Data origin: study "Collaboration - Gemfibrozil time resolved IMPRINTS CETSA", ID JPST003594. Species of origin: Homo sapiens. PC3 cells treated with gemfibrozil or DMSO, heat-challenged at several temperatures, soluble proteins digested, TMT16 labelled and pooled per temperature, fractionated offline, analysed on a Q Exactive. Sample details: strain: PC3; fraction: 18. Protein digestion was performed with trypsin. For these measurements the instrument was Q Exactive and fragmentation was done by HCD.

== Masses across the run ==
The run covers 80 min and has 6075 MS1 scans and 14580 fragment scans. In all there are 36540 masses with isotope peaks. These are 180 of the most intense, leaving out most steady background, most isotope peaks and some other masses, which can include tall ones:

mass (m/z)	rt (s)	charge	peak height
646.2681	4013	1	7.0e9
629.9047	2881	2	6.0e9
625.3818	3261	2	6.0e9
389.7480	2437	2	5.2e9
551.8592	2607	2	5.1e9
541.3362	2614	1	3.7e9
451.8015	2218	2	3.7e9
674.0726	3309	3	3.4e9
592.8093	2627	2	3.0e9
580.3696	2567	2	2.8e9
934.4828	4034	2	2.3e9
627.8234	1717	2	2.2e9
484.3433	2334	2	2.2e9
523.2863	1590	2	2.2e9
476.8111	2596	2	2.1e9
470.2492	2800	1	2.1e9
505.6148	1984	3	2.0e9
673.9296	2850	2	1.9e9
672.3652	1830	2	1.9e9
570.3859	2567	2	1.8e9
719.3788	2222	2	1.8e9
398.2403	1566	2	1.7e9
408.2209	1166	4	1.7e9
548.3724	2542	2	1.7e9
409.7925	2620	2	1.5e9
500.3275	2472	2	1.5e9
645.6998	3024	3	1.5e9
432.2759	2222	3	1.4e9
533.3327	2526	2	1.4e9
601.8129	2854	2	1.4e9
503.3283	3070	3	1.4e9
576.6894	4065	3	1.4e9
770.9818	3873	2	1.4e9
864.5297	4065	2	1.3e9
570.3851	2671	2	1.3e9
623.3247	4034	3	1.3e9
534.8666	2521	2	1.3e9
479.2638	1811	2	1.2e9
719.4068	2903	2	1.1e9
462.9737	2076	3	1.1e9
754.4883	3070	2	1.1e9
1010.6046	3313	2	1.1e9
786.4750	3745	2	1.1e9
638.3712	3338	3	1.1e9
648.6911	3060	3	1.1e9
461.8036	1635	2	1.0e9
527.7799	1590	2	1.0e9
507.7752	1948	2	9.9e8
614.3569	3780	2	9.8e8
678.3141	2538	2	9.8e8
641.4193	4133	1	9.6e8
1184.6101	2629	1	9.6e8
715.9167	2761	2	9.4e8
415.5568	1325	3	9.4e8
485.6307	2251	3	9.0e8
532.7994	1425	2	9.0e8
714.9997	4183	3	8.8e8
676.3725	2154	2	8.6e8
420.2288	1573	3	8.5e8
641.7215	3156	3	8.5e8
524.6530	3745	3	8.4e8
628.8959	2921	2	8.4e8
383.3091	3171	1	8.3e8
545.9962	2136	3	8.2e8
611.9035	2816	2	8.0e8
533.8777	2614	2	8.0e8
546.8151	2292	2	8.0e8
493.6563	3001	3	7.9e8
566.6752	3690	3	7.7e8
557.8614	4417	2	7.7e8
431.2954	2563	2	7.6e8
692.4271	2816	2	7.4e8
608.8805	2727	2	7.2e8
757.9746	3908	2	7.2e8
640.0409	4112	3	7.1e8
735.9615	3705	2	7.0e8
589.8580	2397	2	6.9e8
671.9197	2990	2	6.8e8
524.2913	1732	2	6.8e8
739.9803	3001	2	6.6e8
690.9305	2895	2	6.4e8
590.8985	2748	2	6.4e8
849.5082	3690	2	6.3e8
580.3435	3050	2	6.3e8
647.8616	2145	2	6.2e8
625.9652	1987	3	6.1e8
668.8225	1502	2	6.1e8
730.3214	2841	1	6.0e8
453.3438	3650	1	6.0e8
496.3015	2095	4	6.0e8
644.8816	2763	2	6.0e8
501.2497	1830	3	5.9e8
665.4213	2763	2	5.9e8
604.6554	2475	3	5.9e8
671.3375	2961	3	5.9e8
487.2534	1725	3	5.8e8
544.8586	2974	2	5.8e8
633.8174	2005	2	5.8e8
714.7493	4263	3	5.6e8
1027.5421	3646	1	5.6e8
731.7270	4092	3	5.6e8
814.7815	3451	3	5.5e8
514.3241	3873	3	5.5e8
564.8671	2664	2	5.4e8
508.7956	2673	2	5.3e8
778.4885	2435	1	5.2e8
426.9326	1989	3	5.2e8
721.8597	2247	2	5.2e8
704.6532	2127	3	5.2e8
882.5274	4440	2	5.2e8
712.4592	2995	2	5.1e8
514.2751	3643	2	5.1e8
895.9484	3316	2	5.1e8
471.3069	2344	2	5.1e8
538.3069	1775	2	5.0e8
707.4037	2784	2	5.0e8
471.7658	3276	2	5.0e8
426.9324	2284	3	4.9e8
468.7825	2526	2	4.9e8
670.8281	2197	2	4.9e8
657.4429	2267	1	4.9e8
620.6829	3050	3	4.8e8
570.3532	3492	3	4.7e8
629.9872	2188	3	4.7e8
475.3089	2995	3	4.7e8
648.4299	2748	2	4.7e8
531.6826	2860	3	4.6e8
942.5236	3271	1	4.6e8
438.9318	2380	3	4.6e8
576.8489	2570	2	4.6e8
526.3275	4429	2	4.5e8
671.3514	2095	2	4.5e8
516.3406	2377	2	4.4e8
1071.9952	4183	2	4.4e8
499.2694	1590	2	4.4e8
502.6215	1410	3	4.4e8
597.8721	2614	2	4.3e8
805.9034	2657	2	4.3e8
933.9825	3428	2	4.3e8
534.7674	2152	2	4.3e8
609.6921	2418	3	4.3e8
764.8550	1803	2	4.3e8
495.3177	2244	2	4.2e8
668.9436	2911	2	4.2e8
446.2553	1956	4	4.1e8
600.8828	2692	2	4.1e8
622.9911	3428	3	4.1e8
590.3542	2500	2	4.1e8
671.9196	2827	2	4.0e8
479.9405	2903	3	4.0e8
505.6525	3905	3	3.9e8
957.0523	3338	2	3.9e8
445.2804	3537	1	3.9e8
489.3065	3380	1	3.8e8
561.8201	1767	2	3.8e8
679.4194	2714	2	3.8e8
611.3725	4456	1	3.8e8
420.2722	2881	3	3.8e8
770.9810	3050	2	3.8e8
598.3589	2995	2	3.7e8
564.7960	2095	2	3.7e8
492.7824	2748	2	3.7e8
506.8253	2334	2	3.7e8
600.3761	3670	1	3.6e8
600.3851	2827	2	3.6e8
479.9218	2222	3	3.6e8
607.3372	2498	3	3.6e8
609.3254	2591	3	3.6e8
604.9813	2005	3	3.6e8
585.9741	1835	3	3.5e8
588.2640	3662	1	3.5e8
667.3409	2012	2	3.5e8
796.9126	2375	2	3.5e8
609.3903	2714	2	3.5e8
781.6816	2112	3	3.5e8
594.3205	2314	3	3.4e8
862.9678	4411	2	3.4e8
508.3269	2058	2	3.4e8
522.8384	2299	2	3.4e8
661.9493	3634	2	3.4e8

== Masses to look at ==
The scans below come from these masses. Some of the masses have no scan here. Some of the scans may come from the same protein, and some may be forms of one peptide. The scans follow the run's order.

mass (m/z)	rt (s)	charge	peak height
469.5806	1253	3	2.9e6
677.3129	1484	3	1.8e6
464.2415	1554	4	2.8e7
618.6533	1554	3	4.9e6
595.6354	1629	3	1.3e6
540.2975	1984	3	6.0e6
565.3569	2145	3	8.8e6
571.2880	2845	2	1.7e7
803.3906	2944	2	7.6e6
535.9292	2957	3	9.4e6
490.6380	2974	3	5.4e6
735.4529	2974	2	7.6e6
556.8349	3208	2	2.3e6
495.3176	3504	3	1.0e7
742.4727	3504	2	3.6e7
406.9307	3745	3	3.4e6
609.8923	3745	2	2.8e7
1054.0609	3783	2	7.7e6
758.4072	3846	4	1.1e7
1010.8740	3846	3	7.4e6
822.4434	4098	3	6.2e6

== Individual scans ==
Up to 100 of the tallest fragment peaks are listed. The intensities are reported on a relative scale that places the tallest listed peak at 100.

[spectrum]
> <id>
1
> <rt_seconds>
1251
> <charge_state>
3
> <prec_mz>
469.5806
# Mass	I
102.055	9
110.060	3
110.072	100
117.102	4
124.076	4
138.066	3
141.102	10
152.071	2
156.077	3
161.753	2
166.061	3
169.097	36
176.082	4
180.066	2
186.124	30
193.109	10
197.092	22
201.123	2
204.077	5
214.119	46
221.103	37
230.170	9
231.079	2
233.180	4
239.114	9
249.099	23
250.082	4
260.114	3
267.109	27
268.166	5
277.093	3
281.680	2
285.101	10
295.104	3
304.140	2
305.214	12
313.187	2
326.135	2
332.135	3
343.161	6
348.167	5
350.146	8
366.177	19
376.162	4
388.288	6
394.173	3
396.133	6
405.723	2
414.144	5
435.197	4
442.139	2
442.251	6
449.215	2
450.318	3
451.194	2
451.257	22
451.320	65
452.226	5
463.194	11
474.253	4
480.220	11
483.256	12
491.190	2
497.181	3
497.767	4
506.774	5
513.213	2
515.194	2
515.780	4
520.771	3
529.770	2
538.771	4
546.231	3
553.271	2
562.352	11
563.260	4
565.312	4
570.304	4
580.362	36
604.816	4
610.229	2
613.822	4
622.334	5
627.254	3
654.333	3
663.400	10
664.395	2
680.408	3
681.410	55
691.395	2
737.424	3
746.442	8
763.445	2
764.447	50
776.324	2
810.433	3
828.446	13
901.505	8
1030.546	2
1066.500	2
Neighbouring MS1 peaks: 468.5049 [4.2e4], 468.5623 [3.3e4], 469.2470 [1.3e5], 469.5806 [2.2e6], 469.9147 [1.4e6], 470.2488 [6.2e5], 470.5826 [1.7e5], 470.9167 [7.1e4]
Ions assigned: 451.32: y1 +K[TMTpro]; 580.36: y2 +E; 681.41: y3 +T; 828.45: y4 +M[Oxidation]; 483.26: y5++ +H; 654.33: y8++ +NVE; 214.12: b2 +VN; 313.19: b3 +V; 562.35: y2-H2O; 281.68: y2-H2O++; 663.40: y3-H2O; 764.45: y4-CH4SO; 810.43: y4-H2O; 405.72: y4-H2O++; 901.51: y5-CH4SO; 451.26: y5-CH4SO++; 474.25: y5-H2O++; 1030.55: y6-CH4SO; 538.77: y6-H2O++; 622.33: y8-CH4SO++; 197.09: b2-NH3; 186.12: a2; 239.11: int EH-CO; 249.10: int EH-H2O; 267.11: int EH; 285.10: int HM[Oxidation]; 343.16: int NVE; 348.17: int VEH-H2O; 366.18: int VEH; 396.13: int EHM[Oxidation]-H2O; 414.14: int EHM[Oxidation]; 480.22: int NVEH; 513.21: int VEHM[Oxidation]; 515.19: int EHM[Oxidation]T; 102.06: imm(E); 110.07: imm(H); 305.21: cleaved tag
Likeliest peptide: VNVEHM[Oxidation]TEK[TMTpro], probability 99%
From: ATP-dependent 6-phosphofructokinase, liver type (PFKL, P17858)

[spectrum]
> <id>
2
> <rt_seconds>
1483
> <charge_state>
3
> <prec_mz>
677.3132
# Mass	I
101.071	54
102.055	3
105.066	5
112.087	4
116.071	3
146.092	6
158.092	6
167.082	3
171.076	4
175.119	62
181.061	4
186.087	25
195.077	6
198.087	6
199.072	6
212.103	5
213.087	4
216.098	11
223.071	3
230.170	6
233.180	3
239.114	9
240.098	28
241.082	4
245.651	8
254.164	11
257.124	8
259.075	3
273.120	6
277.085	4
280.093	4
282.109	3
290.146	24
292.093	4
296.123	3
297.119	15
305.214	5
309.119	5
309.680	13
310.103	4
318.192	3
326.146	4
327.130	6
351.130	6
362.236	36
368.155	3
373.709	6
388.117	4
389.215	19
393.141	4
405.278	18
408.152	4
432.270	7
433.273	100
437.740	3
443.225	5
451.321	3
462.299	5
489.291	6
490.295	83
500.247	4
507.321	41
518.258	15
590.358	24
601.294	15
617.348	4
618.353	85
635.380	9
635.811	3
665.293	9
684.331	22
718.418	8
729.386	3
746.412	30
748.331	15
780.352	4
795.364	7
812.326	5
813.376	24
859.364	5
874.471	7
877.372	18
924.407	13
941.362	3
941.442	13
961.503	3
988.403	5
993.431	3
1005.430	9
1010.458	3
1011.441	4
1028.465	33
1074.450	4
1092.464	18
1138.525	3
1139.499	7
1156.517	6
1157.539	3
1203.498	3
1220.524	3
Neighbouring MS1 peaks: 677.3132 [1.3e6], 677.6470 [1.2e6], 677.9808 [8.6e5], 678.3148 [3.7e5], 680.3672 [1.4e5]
Ions assigned: 175.12: y1 +R; 290.15: y2 +D; 389.22: y3 +V; 518.26: y4 +E; 665.29: y5 +M[Oxidation]; 812.33: y6 +M[Oxidation]; 362.24: b1 +[TMTpro]-G; 433.27: b2 +A; 490.30: b3 +G; 618.35: b4 +Q; 746.41: b5 +Q; 874.47: b6 +Q; 961.50: b7 +S; 158.09: y1-NH3; 273.12: y2-NH3; 500.25: y4-H2O; 601.29: y5-CH4SO; 748.33: y6-CH4SO; 877.37: y7-CH4SO; 1005.43: y8-CH4SO; 1092.46: y9-CH4SO; 1220.52: y10-CH4SO; 729.39: b5-NH3; 405.28: a2; 462.30: a3; 590.36: a4; 718.42: a5; 186.09: int GQ; 198.09: int QS-H2O; 216.10: int QS; 257.12: int QQ; 259.08: int EM[Oxidation]-H2O; 277.09: int EM[Oxidation]; 101.07: imm(Q); 102.06: imm(E); 112.09: imm(R-NH3); 305.21: cleaved tag
Likeliest peptide: [TMTpro]-GAGQQQSQEM[Oxidation]M[Oxidation]EVDR, probability 99%
From: Protein phosphatase 1 regulatory subunit 7 (PPP1R7, Q15435)

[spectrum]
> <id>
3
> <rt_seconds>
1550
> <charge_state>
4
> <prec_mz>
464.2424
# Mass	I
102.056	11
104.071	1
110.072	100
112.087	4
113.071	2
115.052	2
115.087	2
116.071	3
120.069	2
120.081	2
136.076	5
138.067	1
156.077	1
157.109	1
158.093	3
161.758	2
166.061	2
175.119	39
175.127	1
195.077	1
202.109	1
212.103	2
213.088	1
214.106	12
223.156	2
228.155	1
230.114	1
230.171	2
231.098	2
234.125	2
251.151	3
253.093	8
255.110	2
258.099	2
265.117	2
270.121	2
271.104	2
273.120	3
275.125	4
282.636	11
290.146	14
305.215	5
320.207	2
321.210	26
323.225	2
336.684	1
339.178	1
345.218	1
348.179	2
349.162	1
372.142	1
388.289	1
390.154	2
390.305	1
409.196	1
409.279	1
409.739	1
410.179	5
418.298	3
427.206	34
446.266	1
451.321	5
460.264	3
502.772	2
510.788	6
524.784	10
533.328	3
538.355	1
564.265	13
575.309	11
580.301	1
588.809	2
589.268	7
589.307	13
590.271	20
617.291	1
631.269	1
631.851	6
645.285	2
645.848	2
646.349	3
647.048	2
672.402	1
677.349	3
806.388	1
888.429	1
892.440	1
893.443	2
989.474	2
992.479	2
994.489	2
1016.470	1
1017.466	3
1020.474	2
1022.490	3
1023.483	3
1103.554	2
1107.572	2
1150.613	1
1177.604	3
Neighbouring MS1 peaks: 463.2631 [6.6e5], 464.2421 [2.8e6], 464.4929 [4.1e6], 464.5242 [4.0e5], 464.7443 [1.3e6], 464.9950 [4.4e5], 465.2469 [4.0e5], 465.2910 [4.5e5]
Ions assigned: 175.12: y1 +R; 290.15: y2 +D; 427.21: y3 +H; 214.11: y3++; 564.27: y4 +H; 282.64: y4++; 677.35: y5 +L; 339.18: y5++; 806.39: y6 +E; 418.30: b1 +[TMTpro]-L; 533.33: b2 +D; 345.22: b3++ +R; 409.74: b4++ +E; 460.26: b5++ +T; 524.78: b6++ +E; 1177.60: b7 +E; 589.31: b7++; 645.85: b8++ +L; 157.11: y1-H2O; 158.09: y1-NH3; 273.12: y2-NH3; 409.20: y3-H2O; 410.18: y3-NH3; 672.40: b3-NH3; 580.30: b7-H2O++; 390.31: a1; 213.09: int ET-H2O; 223.16: int LH-CO; 231.10: int ET; 251.15: int LH; 253.09: int HD; 275.13: int HH; 390.15: int HHD; 102.06: imm(E); 110.07: imm(H); 112.09: imm(R-NH3); 305.22: cleaved tag; 646.35: b8++ M+1
Likeliest peptide: [TMTpro]-LDRETEELHHDR, probability 99%
From: Endothelial differentiation-related factor 1 (EDF1, O60869)

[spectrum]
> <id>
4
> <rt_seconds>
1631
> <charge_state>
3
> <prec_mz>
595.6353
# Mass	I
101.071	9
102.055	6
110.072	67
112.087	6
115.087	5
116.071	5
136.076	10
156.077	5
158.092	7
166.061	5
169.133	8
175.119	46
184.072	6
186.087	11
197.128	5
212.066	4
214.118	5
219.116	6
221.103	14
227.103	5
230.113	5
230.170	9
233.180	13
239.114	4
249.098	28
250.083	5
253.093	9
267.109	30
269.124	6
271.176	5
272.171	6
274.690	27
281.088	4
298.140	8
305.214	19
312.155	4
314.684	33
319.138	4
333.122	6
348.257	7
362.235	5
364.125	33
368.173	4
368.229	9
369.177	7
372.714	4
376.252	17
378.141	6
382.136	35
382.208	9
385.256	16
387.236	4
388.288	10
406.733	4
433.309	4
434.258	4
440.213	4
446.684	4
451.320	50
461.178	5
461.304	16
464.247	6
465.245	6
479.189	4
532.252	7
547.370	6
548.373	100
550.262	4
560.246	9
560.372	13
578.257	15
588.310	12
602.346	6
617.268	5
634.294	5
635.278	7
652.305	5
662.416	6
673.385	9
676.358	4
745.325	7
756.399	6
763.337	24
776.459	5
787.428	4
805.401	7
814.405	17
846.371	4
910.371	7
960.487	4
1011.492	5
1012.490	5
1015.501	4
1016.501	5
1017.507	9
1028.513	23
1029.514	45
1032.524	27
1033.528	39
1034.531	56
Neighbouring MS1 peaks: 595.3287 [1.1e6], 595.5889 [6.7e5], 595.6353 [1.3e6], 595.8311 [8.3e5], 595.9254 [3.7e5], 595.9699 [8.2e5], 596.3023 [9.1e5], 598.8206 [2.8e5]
Ions assigned: 451.32: y1 +K[TMTpro]; 548.37: y2 +P; 274.69: y2++; 662.42: y3 +N; 776.46: y4 +N; 267.11: b2 +EH; 382.14: b3 +D; 479.19: b4 +P; 578.26: b5 +V; 635.28: b6 +G; 763.34: b7 +Q; 910.37: b8 +M[Oxidation]; 433.31: y1-H2O; 249.10: b2-H2O; 364.13: b3-H2O; 461.18: b4-H2O; 560.25: b5-H2O; 617.27: b6-H2O; 745.33: b7-H2O; 846.37: b8-CH4SO; 446.68: b8-H2O++; 102.06: a1; 239.11: a2; 550.26: a5; 312.16: int DPV; 333.12: int GQM[Oxidation]; 369.18: int DPVG; 382.21: int PVGQ; 101.07: imm(Q); 110.07: imm(H); 305.21: cleaved tag
Likeliest peptide: EHDPVGQM[Oxidation]VNNPK[TMTpro], probability 99%
From: Exportin-2 (CSE1L, P55060)

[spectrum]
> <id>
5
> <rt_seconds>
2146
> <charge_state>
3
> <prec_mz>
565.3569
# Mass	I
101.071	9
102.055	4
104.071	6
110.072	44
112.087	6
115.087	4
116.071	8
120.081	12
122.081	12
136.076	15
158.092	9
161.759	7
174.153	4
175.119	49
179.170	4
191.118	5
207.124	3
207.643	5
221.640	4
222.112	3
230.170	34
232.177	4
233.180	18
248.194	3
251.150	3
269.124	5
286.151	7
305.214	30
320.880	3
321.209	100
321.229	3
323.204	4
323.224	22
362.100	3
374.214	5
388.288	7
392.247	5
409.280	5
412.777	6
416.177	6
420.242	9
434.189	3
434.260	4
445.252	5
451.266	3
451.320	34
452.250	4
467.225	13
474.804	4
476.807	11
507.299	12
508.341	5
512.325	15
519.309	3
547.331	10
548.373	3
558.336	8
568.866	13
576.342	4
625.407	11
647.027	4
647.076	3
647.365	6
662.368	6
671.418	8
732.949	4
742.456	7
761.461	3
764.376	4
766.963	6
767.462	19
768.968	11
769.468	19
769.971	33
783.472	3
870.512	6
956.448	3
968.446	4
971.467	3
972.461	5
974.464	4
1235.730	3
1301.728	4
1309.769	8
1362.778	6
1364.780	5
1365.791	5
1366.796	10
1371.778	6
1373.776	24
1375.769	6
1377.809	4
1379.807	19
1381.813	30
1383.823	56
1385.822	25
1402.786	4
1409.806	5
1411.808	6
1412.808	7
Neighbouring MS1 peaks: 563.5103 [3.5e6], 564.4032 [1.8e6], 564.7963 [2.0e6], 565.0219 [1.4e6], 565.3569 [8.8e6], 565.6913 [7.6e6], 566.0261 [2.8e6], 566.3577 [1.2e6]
Ions assigned: 175.12: y1 +R; 374.21: y3 +AQ; 445.25: y4 +A; 558.34: y5 +L; 671.42: y6 +I; 742.46: y7 +A; 870.51: y8 +Q; 392.25: b1 +[TMTpro]-S; 412.78: b2++ +K[TMTpro]; 476.81: b3++ +Q; 512.33: b4++ +A; 568.87: b5++ +I; 625.41: b6++ +L; 158.09: y1-NH3; 286.15: y2-NH3; 101.07: imm(Q); 112.09: imm(R-NH3); 305.21: cleaved tag
Likeliest peptide: [TMTpro]-SK[TMTpro]QAILAAQR, probability 99%
From: Endothelial differentiation-related factor 1 (EDF1, O60869)

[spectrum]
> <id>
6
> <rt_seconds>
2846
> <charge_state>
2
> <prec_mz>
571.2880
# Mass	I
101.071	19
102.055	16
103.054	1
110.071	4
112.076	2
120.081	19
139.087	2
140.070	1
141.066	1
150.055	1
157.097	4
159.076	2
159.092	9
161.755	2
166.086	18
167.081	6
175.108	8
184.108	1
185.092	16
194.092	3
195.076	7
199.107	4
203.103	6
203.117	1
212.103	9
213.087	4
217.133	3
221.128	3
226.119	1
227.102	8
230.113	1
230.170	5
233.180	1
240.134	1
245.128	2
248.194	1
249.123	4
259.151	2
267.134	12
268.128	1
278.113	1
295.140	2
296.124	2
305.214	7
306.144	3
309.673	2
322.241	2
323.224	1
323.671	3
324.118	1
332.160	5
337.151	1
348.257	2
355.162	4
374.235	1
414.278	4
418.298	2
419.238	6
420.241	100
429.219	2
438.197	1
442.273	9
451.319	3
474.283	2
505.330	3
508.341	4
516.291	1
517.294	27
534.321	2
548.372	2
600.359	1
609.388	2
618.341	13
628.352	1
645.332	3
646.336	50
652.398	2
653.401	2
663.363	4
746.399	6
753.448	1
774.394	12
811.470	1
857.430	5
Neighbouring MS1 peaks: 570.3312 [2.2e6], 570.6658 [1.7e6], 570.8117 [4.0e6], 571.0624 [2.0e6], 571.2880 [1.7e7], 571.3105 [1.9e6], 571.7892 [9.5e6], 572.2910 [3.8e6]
Ions assigned: 166.09: y1 +F; 267.13: y2 +T; 420.24: b1 +[TMTpro]-D; 517.29: b2 +P; 646.34: b3 +E; 774.39: b4 +Q; 249.12: y2-H2O; 857.43: b5-H2O; 618.34: a3; 746.40: a4; 175.11: int TT-CO; 185.09: int TT-H2O; 199.11: int PE-CO; 203.10: int TT; 212.10: int QT-H2O; 227.10: int PE; 230.11: int QT; 337.15: int PEQ-H2O; 355.16: int PEQ; 101.07: imm(Q); 102.06: imm(E); 120.08: imm(F); 305.21: cleaved tag
Likeliest peptide: [TMTpro]-DPEQTTF, probability 98%
From: ATPase GET3 (GET3, O43681)

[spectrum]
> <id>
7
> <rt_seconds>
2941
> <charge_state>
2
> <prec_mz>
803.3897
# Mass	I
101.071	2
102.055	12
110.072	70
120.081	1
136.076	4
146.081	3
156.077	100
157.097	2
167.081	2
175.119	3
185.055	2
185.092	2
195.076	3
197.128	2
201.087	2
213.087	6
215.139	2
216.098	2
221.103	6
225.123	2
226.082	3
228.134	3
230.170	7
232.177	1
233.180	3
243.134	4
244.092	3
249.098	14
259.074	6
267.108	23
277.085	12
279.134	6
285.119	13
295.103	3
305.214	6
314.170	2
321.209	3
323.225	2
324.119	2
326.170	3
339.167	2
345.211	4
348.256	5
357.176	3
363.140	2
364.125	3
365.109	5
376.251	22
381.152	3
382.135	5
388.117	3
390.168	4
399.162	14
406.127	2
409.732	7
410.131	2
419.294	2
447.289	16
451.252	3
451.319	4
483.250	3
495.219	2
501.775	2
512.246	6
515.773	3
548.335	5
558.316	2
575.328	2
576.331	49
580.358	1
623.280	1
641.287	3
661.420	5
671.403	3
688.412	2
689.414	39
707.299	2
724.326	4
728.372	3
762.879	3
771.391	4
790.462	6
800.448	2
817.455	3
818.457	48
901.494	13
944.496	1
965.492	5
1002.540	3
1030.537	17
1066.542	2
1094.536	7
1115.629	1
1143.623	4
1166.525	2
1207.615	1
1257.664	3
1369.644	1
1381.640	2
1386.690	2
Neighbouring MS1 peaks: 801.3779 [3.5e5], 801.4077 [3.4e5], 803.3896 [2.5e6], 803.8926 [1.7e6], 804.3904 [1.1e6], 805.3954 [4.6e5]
Ions assigned: 156.08: y1 +H; 285.12: y2 +E; 399.16: y3 +N; 512.25: y4 +L; 641.29: y5 +E; 376.25: b1 +[TMTpro]-A; 447.29: b2 +A; 576.33: b3 +E; 689.41: b4 +L; 818.46: b5 +E; 965.49: b6 +M[Oxidation]; 1094.54: b7 +E; 1207.62: b8 +L; 267.11: y2-H2O; 381.15: y3-H2O; 382.14: y3-NH3; 495.22: y4-NH3; 623.28: y5-H2O; 724.33: y6-CH4SO; 1166.53: y10-CH4SO; 558.32: b3-H2O; 671.40: b4-H2O; 800.45: b5-H2O; 901.49: b6-CH4SO; 1030.54: b7-CH4SO; 1143.62: b8-CH4SO; 1257.66: b9-CH4SO; 348.26: a1; 419.29: a2; 548.34: a3; 661.42: a4; 790.46: a5; 1066.54: a7; 771.39: precursor-CH4SO++; 201.09: int AE; 215.14: int EL-CO; 216.10: int NE-CO; 225.12: int EL-H2O; 226.08: int NE-H2O; 228.13: int LN; 243.13: int EL; 244.09: int NE; 259.07: int EM[Oxidation]-H2O; 277.09: int EM[Oxidation]; 314.17: int AEL; 339.17: int ELN-H2O; 357.18: int ELN; 388.12: int EM[Oxidation]E-H2O; 390.17: int LEM[Oxidation]; 406.13: int EM[Oxidation]E; 102.06: imm(E); 110.07: imm(H); 305.21: cleaved tag
Likeliest peptide: [TMTpro]-AAELEM[Oxidation]ELNEH, probability 99%
From: Prefoldin subunit 2 (PFDN2, Q9UHV9)

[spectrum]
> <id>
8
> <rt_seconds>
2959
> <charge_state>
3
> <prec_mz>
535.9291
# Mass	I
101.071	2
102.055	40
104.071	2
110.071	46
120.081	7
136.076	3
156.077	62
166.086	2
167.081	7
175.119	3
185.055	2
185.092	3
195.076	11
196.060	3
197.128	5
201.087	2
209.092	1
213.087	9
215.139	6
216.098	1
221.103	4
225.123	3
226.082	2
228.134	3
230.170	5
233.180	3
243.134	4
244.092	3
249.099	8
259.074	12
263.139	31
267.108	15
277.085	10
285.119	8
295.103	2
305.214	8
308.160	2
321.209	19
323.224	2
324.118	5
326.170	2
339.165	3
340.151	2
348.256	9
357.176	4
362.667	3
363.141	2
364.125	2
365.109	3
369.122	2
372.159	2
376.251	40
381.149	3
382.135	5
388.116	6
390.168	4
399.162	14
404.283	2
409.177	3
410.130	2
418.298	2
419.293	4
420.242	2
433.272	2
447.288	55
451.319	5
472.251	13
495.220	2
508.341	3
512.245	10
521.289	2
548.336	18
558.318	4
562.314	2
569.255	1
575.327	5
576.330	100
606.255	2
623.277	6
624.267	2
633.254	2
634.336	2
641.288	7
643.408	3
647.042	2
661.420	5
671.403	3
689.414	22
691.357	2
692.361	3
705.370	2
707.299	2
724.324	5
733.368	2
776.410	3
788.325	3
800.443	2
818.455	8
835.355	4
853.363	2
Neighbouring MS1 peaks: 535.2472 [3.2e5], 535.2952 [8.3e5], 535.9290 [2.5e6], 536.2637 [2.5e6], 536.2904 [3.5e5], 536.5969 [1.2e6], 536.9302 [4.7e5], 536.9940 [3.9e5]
Same neutral mass as scan 7, in a different charge state and at about the same time. The peaks in common include that scan's b3, b4, b5, y1, y2, y3, y4 and y5.
Ions assigned: 156.08: y1 +H; 285.12: y2 +E; 399.16: y3 +N; 512.25: y4 +L; 641.29: y5 +E; 788.33: y6 +M[Oxidation]; 376.25: b1 +[TMTpro]-A; 447.29: b2 +A; 576.33: b3 +E; 689.41: b4 +L; 818.46: b5 +E; 267.11: y2-H2O; 381.15: y3-H2O; 382.14: y3-NH3; 495.22: y4-NH3; 623.28: y5-H2O; 624.27: y5-NH3; 724.32: y6-CH4SO; 853.36: y7-CH4SO; 558.32: b3-H2O; 671.40: b4-H2O; 800.44: b5-H2O; 348.26: a1; 419.29: a2; 548.34: a3; 661.42: a4; 201.09: int AE; 215.14: int EL-CO; 216.10: int NE-CO; 225.12: int EL-H2O; 226.08: int NE-H2O; 228.13: int LN; 243.13: int EL; 244.09: int NE; 259.07: int EM[Oxidation]-H2O; 277.09: int EM[Oxidation]; 339.17: int ELN-H2O; 357.18: int ELN; 372.16: int LEM[Oxidation]-H2O; 390.17: int LEM[Oxidation]; 102.06: imm(E); 110.07: imm(H); 305.21: cleaved tag
Likeliest peptide: [TMTpro]-AAELEM[Oxidation]ELNEH, probability 99%
From: Prefoldin subunit 2 (PFDN2, Q9UHV9)

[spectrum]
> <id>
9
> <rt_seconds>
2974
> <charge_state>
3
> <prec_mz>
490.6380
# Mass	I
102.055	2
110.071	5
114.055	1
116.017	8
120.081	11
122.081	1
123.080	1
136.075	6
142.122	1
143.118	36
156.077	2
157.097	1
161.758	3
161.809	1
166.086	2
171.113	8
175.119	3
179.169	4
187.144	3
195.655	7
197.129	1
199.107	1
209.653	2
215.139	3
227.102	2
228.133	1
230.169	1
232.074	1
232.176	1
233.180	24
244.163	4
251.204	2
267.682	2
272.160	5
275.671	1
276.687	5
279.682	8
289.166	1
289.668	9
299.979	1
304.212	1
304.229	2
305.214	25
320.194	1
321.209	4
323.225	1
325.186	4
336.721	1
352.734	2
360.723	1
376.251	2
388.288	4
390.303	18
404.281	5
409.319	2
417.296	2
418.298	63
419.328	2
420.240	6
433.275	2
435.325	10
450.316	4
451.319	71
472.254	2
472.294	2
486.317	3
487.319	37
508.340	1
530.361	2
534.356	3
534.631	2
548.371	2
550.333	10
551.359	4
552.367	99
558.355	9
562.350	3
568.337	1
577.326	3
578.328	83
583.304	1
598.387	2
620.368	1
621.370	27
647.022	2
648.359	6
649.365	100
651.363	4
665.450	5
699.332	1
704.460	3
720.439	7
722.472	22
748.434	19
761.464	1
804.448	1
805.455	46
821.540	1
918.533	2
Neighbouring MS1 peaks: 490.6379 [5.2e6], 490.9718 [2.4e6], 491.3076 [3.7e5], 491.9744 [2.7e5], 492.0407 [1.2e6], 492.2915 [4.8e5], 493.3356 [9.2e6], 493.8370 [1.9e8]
Ions assigned: 451.32: y1 +K[TMTpro]; 552.37: y2 +T; 276.69: y2++; 665.45: y3 +I; 722.47: y4 +G; 821.54: y5 +V; 418.30: b1 +[TMTpro]-I; 578.33: b2 +C[Carbamidomethyl]; 649.37: b3 +A; 748.43: b4 +V; 805.46: b5 +G; 918.53: b6 +I; 534.36: y2-H2O; 267.68: y2-H2O++; 704.46: y4-H2O; 352.73: y4-H2O++; 390.30: a1; 550.33: a2; 621.37: a3; 720.44: a4; 143.12: int AV-CO; 157.10: int VG; 171.11: int AV; 187.14: int IT-CO; 197.13: int IT-H2O; 215.14: int IT; 228.13: int AVG; 232.07: int C[Carbamidomethyl]A; 272.16: int GIT; 305.21: cleaved tag
Likeliest peptide: [TMTpro]-IC[Carbamidomethyl]AVGITK[TMTpro], probability 99%
From: Exportin-2 (CSE1L, P55060)

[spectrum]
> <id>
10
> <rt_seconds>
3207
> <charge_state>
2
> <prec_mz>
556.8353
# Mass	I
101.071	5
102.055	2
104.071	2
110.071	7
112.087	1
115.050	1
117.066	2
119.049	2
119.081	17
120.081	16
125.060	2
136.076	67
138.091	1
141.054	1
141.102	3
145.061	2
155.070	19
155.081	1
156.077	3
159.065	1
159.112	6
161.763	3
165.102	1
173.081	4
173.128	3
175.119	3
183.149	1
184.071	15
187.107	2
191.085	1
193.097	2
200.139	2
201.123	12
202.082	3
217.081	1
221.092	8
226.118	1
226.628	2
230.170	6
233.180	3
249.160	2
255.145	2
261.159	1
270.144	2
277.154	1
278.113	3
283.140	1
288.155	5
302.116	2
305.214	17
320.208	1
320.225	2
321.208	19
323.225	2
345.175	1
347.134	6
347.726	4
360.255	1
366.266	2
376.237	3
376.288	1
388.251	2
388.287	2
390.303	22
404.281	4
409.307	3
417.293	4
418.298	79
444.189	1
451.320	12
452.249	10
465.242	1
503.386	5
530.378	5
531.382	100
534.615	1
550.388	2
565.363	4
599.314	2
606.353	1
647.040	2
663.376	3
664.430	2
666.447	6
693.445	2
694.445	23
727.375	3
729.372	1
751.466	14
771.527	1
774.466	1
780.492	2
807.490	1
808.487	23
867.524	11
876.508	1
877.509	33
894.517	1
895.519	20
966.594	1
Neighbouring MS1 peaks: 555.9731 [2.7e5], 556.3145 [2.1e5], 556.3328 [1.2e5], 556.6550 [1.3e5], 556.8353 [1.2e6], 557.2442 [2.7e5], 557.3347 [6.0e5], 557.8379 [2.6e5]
Ions assigned: no ion series assigned
Likeliest peptide: unknown

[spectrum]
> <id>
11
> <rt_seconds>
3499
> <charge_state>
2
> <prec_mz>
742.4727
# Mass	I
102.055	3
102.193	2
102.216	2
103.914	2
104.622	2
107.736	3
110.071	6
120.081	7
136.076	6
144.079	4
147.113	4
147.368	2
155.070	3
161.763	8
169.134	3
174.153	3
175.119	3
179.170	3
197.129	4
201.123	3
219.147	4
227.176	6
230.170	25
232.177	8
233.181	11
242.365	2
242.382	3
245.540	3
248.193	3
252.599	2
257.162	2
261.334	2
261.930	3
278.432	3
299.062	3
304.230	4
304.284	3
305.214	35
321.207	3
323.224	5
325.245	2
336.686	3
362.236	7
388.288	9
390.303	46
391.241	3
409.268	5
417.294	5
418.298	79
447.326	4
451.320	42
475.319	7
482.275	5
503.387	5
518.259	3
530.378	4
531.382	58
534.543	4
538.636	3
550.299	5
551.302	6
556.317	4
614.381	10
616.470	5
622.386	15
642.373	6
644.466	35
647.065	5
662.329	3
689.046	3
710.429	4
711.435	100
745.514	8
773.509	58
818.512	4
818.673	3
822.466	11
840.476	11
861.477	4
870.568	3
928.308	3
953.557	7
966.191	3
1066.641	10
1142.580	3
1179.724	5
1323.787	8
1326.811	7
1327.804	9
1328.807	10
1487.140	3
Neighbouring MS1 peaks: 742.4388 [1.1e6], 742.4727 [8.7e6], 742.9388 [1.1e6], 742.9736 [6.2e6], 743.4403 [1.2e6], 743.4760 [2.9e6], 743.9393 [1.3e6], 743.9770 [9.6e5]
Ions assigned: 451.32: y1 +K[TMTpro]; 614.38: y2 +Y; 711.44: y3 +P; 840.48: y4 +E; 953.56: y5 +L; 1066.64: y6 +L; 418.30: b1 +[TMTpro]-L; 531.38: b2 +L; 644.47: b3 +L; 773.51: b4 +E; 870.57: b5 +P; 822.47: y4-H2O; 390.30: a1; 503.39: a2; 616.47: a3; 745.51: a4; 227.18: int LL; 102.06: imm(E); 136.08: imm(Y); 305.21: cleaved tag
Likeliest peptide: [TMTpro]-LLLEPYK[TMTpro], probability 98%
From: ATPase GET3 (GET3, O43681) (or a close relative)

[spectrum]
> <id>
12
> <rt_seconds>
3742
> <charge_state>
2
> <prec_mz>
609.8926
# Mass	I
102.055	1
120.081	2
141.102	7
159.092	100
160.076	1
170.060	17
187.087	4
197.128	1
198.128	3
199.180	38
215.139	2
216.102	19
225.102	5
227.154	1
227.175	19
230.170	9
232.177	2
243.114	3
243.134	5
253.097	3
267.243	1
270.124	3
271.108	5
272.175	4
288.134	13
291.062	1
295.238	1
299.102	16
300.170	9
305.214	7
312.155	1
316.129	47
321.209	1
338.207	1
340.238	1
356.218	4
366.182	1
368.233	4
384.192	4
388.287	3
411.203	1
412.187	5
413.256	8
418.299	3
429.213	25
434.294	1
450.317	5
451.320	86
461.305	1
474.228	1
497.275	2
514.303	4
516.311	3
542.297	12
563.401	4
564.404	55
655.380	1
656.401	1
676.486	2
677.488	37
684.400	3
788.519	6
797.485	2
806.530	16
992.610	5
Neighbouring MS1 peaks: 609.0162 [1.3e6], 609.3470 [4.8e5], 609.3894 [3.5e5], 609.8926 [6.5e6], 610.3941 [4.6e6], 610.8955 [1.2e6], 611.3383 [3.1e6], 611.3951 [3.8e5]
Ions assigned: 451.32: y1 +K[TMTpro]; 564.40: y2 +I; 677.49: y3 +L; 806.53: y4 +E; 992.61: y5 +W; 227.18: b2 +II; 413.26: b3 +W; 542.30: b4 +E; 655.38: b5 +L; 434.29: y1-NH3; 788.52: y4-H2O; 199.18: a2; 514.30: a4; 215.14: int EL-CO; 243.13: int EL; 272.18: int IW-CO; 288.13: int WE-CO; 300.17: int IW; 316.13: int WE; 338.21: int ELI-H2O; 356.22: int ELI; 411.20: int IWE-H2O; 429.21: int IWE; 102.06: imm(E); 159.09: imm(W); 305.21: cleaved tag
Likeliest peptide: IIWELIK[TMTpro], probability 95%
From: Isocitrate dehydrogenase [NADP] cytoplasmic (IDH1, O75874)

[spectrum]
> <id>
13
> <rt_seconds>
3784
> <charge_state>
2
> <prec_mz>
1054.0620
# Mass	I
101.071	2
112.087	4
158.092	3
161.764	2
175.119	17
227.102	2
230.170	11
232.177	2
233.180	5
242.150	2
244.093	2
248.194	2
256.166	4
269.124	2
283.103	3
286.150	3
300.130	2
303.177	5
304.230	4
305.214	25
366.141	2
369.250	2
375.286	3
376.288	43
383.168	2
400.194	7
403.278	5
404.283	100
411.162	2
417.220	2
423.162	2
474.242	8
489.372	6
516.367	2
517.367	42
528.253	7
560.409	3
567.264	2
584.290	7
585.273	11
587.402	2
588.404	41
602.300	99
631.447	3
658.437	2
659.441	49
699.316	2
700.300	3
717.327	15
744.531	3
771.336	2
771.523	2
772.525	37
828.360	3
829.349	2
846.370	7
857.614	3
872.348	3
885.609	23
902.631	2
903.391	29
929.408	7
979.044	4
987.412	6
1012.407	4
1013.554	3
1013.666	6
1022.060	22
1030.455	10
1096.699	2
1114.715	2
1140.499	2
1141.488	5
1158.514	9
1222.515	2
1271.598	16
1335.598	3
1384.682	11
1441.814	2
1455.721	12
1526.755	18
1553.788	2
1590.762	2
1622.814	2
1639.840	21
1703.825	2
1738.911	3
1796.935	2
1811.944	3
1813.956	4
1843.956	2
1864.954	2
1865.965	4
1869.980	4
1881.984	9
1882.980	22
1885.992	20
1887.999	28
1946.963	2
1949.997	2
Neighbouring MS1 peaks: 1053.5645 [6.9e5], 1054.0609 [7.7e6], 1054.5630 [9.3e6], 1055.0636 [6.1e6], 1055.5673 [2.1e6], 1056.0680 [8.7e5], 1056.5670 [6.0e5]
Ions assigned: 175.12: y1 +R; 303.18: y2 +Q; 417.22: y3 +N; 474.24: y4 +G; 602.30: y5 +Q; 717.33: y6 +D; 846.37: y7 +E; 1222.52: y10 +QTM[Oxidation]; 1335.60: y11 +L; 1590.76: y14 +AAL; 1703.83: y15 +I; 404.28: b1 +[TMTpro]-V; 517.37: b2 +I; 588.40: b3 +A; 659.44: b4 +A; 772.53: b5 +L; 885.61: b6 +L; 1013.67: b7 +Q; 1114.72: b8 +T; 158.09: y1-NH3; 286.15: y2-NH3; 400.19: y3-NH3; 585.27: y5-NH3; 699.32: y6-H2O; 700.30: y6-NH3; 828.36: y7-H2O; 829.35: y7-NH3; 929.41: y8-CH4SO; 1030.46: y9-CH4SO; 1158.51: y10-CH4SO; 1271.60: y11-CH4SO; 1384.68: y12-CH4SO; 1455.72: y13-CH4SO; 1526.76: y14-CH4SO; 1639.84: y15-CH4SO; 1096.70: b8-H2O; 1441.81: b11-CH4SO; 376.29: a1; 489.37: a2; 560.41: a3; 631.45: a4; 744.53: a5; 857.61: a6; 1022.06: precursor-CH4SO++; 242.15: int LQ; 244.09: int DQ; 256.17: int IAA; 300.13: int QGN; 369.25: int IAAL; 101.07: imm(Q); 112.09: imm(R-NH3); 305.21: cleaved tag
Likeliest peptide: [TMTpro]-VIAALLQTM[Oxidation]EDQGNQR, probability 99%
From: Importin-5 (IPO5, O00410)

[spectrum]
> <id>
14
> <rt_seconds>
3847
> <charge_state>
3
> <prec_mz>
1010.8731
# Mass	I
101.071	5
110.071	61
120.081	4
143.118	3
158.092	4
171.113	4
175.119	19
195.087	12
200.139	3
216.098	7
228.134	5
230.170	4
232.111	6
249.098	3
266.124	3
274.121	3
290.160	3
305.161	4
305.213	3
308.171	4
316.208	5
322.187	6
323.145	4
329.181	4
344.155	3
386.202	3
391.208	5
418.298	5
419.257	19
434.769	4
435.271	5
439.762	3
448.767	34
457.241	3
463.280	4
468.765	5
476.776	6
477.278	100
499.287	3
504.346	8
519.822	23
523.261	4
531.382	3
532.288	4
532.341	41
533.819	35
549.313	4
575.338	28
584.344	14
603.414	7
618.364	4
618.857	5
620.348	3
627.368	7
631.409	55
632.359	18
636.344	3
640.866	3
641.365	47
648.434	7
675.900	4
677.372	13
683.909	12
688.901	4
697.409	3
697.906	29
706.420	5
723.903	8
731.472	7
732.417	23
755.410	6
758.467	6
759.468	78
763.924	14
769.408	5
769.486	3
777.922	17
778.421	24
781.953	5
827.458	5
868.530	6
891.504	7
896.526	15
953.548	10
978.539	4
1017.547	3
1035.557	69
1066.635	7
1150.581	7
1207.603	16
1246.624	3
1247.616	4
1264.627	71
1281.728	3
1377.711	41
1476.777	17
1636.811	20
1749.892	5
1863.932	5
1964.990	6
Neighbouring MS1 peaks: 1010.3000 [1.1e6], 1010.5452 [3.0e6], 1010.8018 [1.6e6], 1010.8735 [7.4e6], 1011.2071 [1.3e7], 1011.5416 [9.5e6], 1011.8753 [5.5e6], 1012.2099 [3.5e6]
Ions assigned: 175.12: y1 +R; 322.19: y2 +F; 435.27: y3 +I; 549.31: y4 +N; 620.35: y5 +A; 677.37: y6 +G; 778.42: y7 +T; 891.50: y8 +L; 978.54: y9 +S; 1035.56: y10 +G; 1150.58: y11 +D; 1207.60: y12 +G; 1264.63: y13 +G; 1377.71: y14 +I; 1476.78: y15 +V; 1636.81: y16 +C[Carbamidomethyl]; 1749.89: y17 +L; 1863.93: y18 +N; 1964.99: y19 +T; 419.26: b1 +[TMTpro]-N; 532.34: b2 +L; 631.41: b3 +V; 759.47: b4 +Q; 896.53: b5 +H; 448.77: b5++; 953.55: b6 +G; 477.28: b6++; 1066.64: b7 +I; 533.82: b7++; 584.34: b8++ +T; 1281.73: b9 +N; 641.37: b9++; 697.91: b10++ +L; 777.92: b11++ +C[Carbamidomethyl]; 827.46: b12++ +V; 158.09: y1-NH3; 305.16: y2-NH3; 532.29: y4-NH3; 1017.55: y10-H2O; 1246.62: y13-H2O; 439.76: b5-H2O++; 468.77: b6-NH3++; 575.34: b8-H2O++; 632.36: b9-H2O++; 688.90: b10-H2O++; 769.41: b11-NH3++; 504.35: a2; 603.41: a3; 731.47: a4; 868.53: a5; 143.12: int GI-CO; 171.11: int GI; 195.09: int HG; 200.14: int VQ-CO; 216.10: int TN; 228.13: int VQ; 266.12: int QH; 274.12: int LC[Carbamidomethyl]; 308.17: int HGI; 323.15: int QHG; 329.18: int ITN; 344.16: int TGAN; 386.20: int GITN; 101.07: imm(Q); 110.07: imm(H); 120.08: imm(F); 305.21: cleaved tag; 1247.62: y13-H2O M+1
Likeliest peptide: [TMTpro]-NLVQHGITNLC[Carbamidomethyl]VIGGDGSLTGANIFR, probability 99%
From: ATP-dependent 6-phosphofructokinase, liver type (PFKL, P17858)

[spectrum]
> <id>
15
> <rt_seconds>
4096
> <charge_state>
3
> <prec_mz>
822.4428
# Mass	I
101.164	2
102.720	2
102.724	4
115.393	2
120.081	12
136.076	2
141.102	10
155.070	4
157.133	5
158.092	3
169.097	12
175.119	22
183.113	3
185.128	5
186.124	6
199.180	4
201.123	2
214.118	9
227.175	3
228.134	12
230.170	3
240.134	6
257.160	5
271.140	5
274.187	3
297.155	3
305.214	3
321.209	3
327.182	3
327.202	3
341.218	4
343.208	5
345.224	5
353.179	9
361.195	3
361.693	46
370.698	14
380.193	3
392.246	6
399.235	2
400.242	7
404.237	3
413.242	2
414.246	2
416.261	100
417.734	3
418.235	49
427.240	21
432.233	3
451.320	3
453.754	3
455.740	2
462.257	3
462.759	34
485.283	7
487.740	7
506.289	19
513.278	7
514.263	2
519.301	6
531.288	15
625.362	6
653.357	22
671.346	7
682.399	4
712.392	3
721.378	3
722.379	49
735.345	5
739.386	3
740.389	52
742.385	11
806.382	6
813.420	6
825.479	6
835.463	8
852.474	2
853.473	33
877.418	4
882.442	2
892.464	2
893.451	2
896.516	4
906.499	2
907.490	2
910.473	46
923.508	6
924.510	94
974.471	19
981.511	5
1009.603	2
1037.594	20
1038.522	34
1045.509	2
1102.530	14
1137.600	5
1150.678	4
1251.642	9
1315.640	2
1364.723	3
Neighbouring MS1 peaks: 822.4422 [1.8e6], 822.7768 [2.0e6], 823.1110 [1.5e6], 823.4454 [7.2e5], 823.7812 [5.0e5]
Ions assigned: 175.12: y1 +R; 274.19: y2 +V; 345.22: y3 +A; 416.26: y4 +A; 531.29: y5 +N[Deamidated]; 735.35: y7 +GM[Oxidation]; 806.38: y8 +A; 877.42: y9 +A; 974.47: y10 +P; 487.74: y10++; 1045.51: y11 +A; 1102.53: y12 +G; 1315.64: y14 +NV; 392.25: b1 +[TMTpro]-S; 506.29: b2 +N; 653.36: b3 +F; 740.39: b4 +S; 853.47: b5 +L; 924.51: b6 +A; 1037.59: b7 +I; 1150.68: b8 +L; 158.09: y1-NH3; 257.16: y2-NH3; 399.24: y4-NH3; 514.26: y5-NH3; 671.35: y7-CH4SO; 742.39: y8-CH4SO; 813.42: y9-CH4SO; 910.47: y10-CH4SO; 455.74: y10-CH4SO++; 981.51: y11-CH4SO; 1137.60: y13-CH4SO; 1251.64: y14-CH4SO; 1364.72: y15-CH4SO; 722.38: b4-H2O; 835.46: b5-H2O; 906.50: b6-H2O; 907.49: b6-NH3; 625.36: a3; 712.39: a4; 825.48: a5; 896.52: a6; 1009.60: a7; 141.10: int AP-CO; 157.13: int LA-CO; 169.10: int AP; 183.11: int SL-H2O; 185.13: int LA; 186.12: int NV-CO; 199.18: int IL-CO; 201.12: int SL; 214.12: int NV; 227.18: int IL; 228.13: int LN; 240.13: int APA; 271.14: int NVG; 297.16: int GAPA; 327.20: int LNV; 341.22: int ILN; 120.08: imm(F); 305.21: cleaved tag
Likeliest peptide: [TMTpro]-SNFSLAILNVGAPAAGM[Oxidation]N[Deamidated]AAVR, probability 99%
From: ATP-dependent 6-phosphofructokinase, liver type (PFKL, P17858)

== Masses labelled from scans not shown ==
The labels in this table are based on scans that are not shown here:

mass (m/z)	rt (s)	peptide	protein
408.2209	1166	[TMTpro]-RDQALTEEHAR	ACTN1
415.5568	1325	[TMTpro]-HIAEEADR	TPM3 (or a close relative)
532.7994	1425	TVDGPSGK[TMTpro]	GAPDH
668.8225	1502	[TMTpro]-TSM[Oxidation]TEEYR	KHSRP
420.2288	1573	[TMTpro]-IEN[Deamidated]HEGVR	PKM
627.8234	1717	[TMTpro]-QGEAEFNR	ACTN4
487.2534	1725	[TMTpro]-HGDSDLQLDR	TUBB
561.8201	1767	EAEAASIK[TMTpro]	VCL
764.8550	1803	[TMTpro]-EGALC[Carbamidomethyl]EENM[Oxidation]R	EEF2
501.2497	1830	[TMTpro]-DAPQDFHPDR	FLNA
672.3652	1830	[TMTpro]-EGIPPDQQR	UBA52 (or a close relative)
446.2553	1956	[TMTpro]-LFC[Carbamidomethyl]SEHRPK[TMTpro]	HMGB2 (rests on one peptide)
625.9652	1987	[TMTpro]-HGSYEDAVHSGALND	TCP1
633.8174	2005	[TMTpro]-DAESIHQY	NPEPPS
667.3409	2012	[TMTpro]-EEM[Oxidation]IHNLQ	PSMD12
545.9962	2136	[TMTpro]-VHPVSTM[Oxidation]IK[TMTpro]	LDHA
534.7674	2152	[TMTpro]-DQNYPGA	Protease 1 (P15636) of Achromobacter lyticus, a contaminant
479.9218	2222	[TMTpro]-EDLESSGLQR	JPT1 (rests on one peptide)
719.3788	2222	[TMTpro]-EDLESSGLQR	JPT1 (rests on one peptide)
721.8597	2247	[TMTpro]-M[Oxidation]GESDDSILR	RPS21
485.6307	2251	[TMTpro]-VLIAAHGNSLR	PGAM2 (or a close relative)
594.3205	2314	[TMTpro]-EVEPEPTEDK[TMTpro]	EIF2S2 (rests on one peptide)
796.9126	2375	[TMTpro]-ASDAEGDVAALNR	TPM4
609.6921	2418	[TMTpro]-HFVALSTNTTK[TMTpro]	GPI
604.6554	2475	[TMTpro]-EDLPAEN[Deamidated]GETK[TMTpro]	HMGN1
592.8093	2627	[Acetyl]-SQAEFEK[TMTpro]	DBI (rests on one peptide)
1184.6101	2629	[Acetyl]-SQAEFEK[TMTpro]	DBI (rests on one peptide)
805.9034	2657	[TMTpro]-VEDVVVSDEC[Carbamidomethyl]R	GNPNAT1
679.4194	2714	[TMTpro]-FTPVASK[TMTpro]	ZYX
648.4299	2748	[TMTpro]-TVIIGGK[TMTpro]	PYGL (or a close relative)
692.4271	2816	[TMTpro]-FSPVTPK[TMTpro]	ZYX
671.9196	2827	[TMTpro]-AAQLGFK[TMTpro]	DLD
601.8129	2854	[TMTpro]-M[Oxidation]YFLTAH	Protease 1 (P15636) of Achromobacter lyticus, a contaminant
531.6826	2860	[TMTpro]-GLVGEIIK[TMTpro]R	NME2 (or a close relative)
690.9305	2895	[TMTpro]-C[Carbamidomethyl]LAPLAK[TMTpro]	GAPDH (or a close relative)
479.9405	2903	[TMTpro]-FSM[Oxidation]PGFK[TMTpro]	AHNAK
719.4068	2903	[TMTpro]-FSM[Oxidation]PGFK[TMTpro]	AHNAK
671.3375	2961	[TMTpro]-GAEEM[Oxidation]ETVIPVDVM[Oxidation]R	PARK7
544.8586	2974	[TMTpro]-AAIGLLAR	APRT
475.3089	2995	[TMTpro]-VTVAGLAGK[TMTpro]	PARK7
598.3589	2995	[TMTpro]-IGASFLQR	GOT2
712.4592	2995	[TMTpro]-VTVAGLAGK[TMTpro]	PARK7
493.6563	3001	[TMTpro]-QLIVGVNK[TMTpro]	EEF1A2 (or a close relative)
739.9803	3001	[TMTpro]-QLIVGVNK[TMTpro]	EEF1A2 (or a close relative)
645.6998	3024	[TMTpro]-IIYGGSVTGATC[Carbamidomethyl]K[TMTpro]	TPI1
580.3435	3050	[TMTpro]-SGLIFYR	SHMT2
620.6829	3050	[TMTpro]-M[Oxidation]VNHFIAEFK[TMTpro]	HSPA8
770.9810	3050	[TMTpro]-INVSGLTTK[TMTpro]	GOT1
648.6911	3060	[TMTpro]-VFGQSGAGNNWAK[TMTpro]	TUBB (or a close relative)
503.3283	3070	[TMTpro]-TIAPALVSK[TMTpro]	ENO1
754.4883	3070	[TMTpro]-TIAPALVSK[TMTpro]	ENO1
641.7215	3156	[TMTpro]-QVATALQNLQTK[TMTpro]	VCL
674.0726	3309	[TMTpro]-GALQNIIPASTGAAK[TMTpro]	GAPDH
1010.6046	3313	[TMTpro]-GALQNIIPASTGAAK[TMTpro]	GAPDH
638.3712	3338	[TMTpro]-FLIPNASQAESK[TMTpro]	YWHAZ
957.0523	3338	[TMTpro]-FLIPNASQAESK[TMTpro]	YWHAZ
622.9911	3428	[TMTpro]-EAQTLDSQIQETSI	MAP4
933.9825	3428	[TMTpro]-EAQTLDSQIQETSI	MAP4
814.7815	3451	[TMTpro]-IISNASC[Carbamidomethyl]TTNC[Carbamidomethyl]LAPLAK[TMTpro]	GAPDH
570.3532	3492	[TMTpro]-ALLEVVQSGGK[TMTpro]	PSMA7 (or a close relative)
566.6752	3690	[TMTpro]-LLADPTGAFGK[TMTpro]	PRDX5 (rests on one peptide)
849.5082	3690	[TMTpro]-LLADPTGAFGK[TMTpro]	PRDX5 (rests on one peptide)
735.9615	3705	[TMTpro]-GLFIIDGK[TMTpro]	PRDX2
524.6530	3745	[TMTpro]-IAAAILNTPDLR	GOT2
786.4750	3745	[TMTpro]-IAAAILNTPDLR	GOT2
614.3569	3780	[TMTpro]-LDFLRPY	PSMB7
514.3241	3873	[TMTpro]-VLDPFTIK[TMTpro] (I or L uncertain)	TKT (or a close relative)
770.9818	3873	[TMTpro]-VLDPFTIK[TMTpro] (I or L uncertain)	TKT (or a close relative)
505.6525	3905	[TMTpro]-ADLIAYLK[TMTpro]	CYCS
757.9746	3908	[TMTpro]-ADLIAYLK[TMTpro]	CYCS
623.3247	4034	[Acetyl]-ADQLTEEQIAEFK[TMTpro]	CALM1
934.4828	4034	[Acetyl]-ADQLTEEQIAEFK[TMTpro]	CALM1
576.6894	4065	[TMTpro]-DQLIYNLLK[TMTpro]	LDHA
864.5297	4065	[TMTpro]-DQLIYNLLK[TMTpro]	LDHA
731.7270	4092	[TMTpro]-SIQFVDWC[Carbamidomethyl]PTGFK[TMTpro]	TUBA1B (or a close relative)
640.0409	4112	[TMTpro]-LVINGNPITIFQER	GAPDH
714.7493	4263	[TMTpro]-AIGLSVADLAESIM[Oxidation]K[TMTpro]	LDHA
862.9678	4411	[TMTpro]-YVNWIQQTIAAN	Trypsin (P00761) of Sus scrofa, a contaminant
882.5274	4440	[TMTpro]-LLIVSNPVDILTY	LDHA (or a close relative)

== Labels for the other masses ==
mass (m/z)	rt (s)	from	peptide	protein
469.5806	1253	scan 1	VNVEHM[Oxidation]TEK[TMTpro]	PFKL
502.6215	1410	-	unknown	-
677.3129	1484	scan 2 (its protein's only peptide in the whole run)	[TMTpro]-GAGQQQSQEM[Oxidation]M[Oxidation]EVDR	PPP1R7 (rests on one peptide)
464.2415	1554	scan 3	[TMTpro]-LDRETEELHHDR	EDF1
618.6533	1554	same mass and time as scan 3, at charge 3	[TMTpro]-LDRETEELHHDR	EDF1
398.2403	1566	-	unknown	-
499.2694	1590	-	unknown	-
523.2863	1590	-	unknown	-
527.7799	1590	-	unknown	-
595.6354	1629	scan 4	EHDPVGQM[Oxidation]VNNPK[TMTpro]	CSE1L
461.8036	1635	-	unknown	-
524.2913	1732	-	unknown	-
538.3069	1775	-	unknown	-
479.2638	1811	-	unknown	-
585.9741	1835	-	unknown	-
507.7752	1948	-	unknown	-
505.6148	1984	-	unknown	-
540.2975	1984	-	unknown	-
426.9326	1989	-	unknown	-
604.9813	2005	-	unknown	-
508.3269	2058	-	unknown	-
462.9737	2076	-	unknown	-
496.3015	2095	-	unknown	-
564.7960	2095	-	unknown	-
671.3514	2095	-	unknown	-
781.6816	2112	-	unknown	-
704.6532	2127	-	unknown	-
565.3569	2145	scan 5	[TMTpro]-SK[TMTpro]QAILAAQR	EDF1
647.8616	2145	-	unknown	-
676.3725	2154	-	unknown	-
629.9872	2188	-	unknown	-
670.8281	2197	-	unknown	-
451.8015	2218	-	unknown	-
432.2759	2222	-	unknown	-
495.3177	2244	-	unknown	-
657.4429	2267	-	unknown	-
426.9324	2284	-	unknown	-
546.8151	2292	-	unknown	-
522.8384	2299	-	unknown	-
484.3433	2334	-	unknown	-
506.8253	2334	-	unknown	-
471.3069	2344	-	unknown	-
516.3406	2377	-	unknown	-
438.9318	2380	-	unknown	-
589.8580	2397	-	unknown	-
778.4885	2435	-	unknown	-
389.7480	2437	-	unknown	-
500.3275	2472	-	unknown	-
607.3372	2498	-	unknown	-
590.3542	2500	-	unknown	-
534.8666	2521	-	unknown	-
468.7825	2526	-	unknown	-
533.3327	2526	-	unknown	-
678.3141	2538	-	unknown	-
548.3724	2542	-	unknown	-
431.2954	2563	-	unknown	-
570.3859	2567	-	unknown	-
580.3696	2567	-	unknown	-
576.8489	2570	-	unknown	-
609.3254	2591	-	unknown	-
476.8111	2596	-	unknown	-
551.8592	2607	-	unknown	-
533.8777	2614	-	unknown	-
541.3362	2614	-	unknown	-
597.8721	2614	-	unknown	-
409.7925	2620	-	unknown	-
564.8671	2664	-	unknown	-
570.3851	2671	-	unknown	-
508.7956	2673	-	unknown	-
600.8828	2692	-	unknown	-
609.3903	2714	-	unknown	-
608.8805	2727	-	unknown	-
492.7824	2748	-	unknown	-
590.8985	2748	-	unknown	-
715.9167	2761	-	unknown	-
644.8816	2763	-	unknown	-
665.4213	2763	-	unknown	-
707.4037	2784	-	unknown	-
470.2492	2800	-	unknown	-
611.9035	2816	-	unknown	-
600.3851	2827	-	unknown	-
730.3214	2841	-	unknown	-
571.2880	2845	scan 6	[TMTpro]-DPEQTTF	GET3
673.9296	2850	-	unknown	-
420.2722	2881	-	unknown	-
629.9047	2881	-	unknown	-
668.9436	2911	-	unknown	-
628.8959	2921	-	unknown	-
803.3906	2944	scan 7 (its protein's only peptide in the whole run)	[TMTpro]-AAELEM[Oxidation]ELNEH	PFDN2 (rests on one peptide)
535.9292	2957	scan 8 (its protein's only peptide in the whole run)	[TMTpro]-AAELEM[Oxidation]ELNEH	PFDN2 (rests on one peptide)
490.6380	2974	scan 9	[TMTpro]-IC[Carbamidomethyl]AVGITK[TMTpro]	CSE1L
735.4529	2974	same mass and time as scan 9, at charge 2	[TMTpro]-IC[Carbamidomethyl]AVGITK[TMTpro]	CSE1L
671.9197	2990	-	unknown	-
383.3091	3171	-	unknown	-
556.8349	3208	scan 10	unknown	-
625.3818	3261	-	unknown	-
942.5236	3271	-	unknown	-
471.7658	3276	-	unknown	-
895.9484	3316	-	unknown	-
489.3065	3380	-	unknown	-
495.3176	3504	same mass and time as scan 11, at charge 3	[TMTpro]-LLLEPYK[TMTpro]	GET3 (or a close relative)
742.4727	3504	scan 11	[TMTpro]-LLLEPYK[TMTpro]	GET3 (or a close relative)
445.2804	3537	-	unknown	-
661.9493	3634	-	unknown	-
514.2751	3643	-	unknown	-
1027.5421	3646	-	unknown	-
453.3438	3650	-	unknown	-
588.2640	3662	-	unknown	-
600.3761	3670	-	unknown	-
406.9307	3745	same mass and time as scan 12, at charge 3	IIWELIK[TMTpro]	IDH1
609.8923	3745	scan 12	IIWELIK[TMTpro]	IDH1
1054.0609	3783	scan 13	[TMTpro]-VIAALLQTM[Oxidation]EDQGNQR	IPO5
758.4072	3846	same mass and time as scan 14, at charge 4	[TMTpro]-NLVQHGITNLC[Carbamidomethyl]VIGGDGSLTGANIFR	PFKL
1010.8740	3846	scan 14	[TMTpro]-NLVQHGITNLC[Carbamidomethyl]VIGGDGSLTGANIFR	PFKL
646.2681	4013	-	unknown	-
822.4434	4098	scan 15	[TMTpro]-SNFSLAILNVGAPAAGM[Oxidation]N[Deamidated]AAVR	PFKL
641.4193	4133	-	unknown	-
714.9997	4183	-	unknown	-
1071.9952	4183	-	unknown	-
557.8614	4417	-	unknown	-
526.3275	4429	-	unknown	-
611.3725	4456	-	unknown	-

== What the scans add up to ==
- Scans 1, 14 and 15: 3 peptides of ATP-dependent 6-phosphofructokinase, liver type (PFKL, P17858). These scans cover residues 104-129, 398-419 and 606-614 of its 780 residues.
- Scans 3 and 5: 2 peptides of Endothelial differentiation-related factor 1 (EDF1, O60869). These scans cover residues 24-33 and 61-72 of its 148 residues.
- Scans 4 and 9: 2 peptides of Exportin-2 (CSE1L, P55060). These scans cover residues 841-848 and 913-925 of its 971 residues.
- Scans 6 and 11: 2 peptides of ATPase GET3 (GET3, O43681). These scans cover residues 238-244 and 337-343 of its 348 residues. 1 of the peptides could also come from a close relative.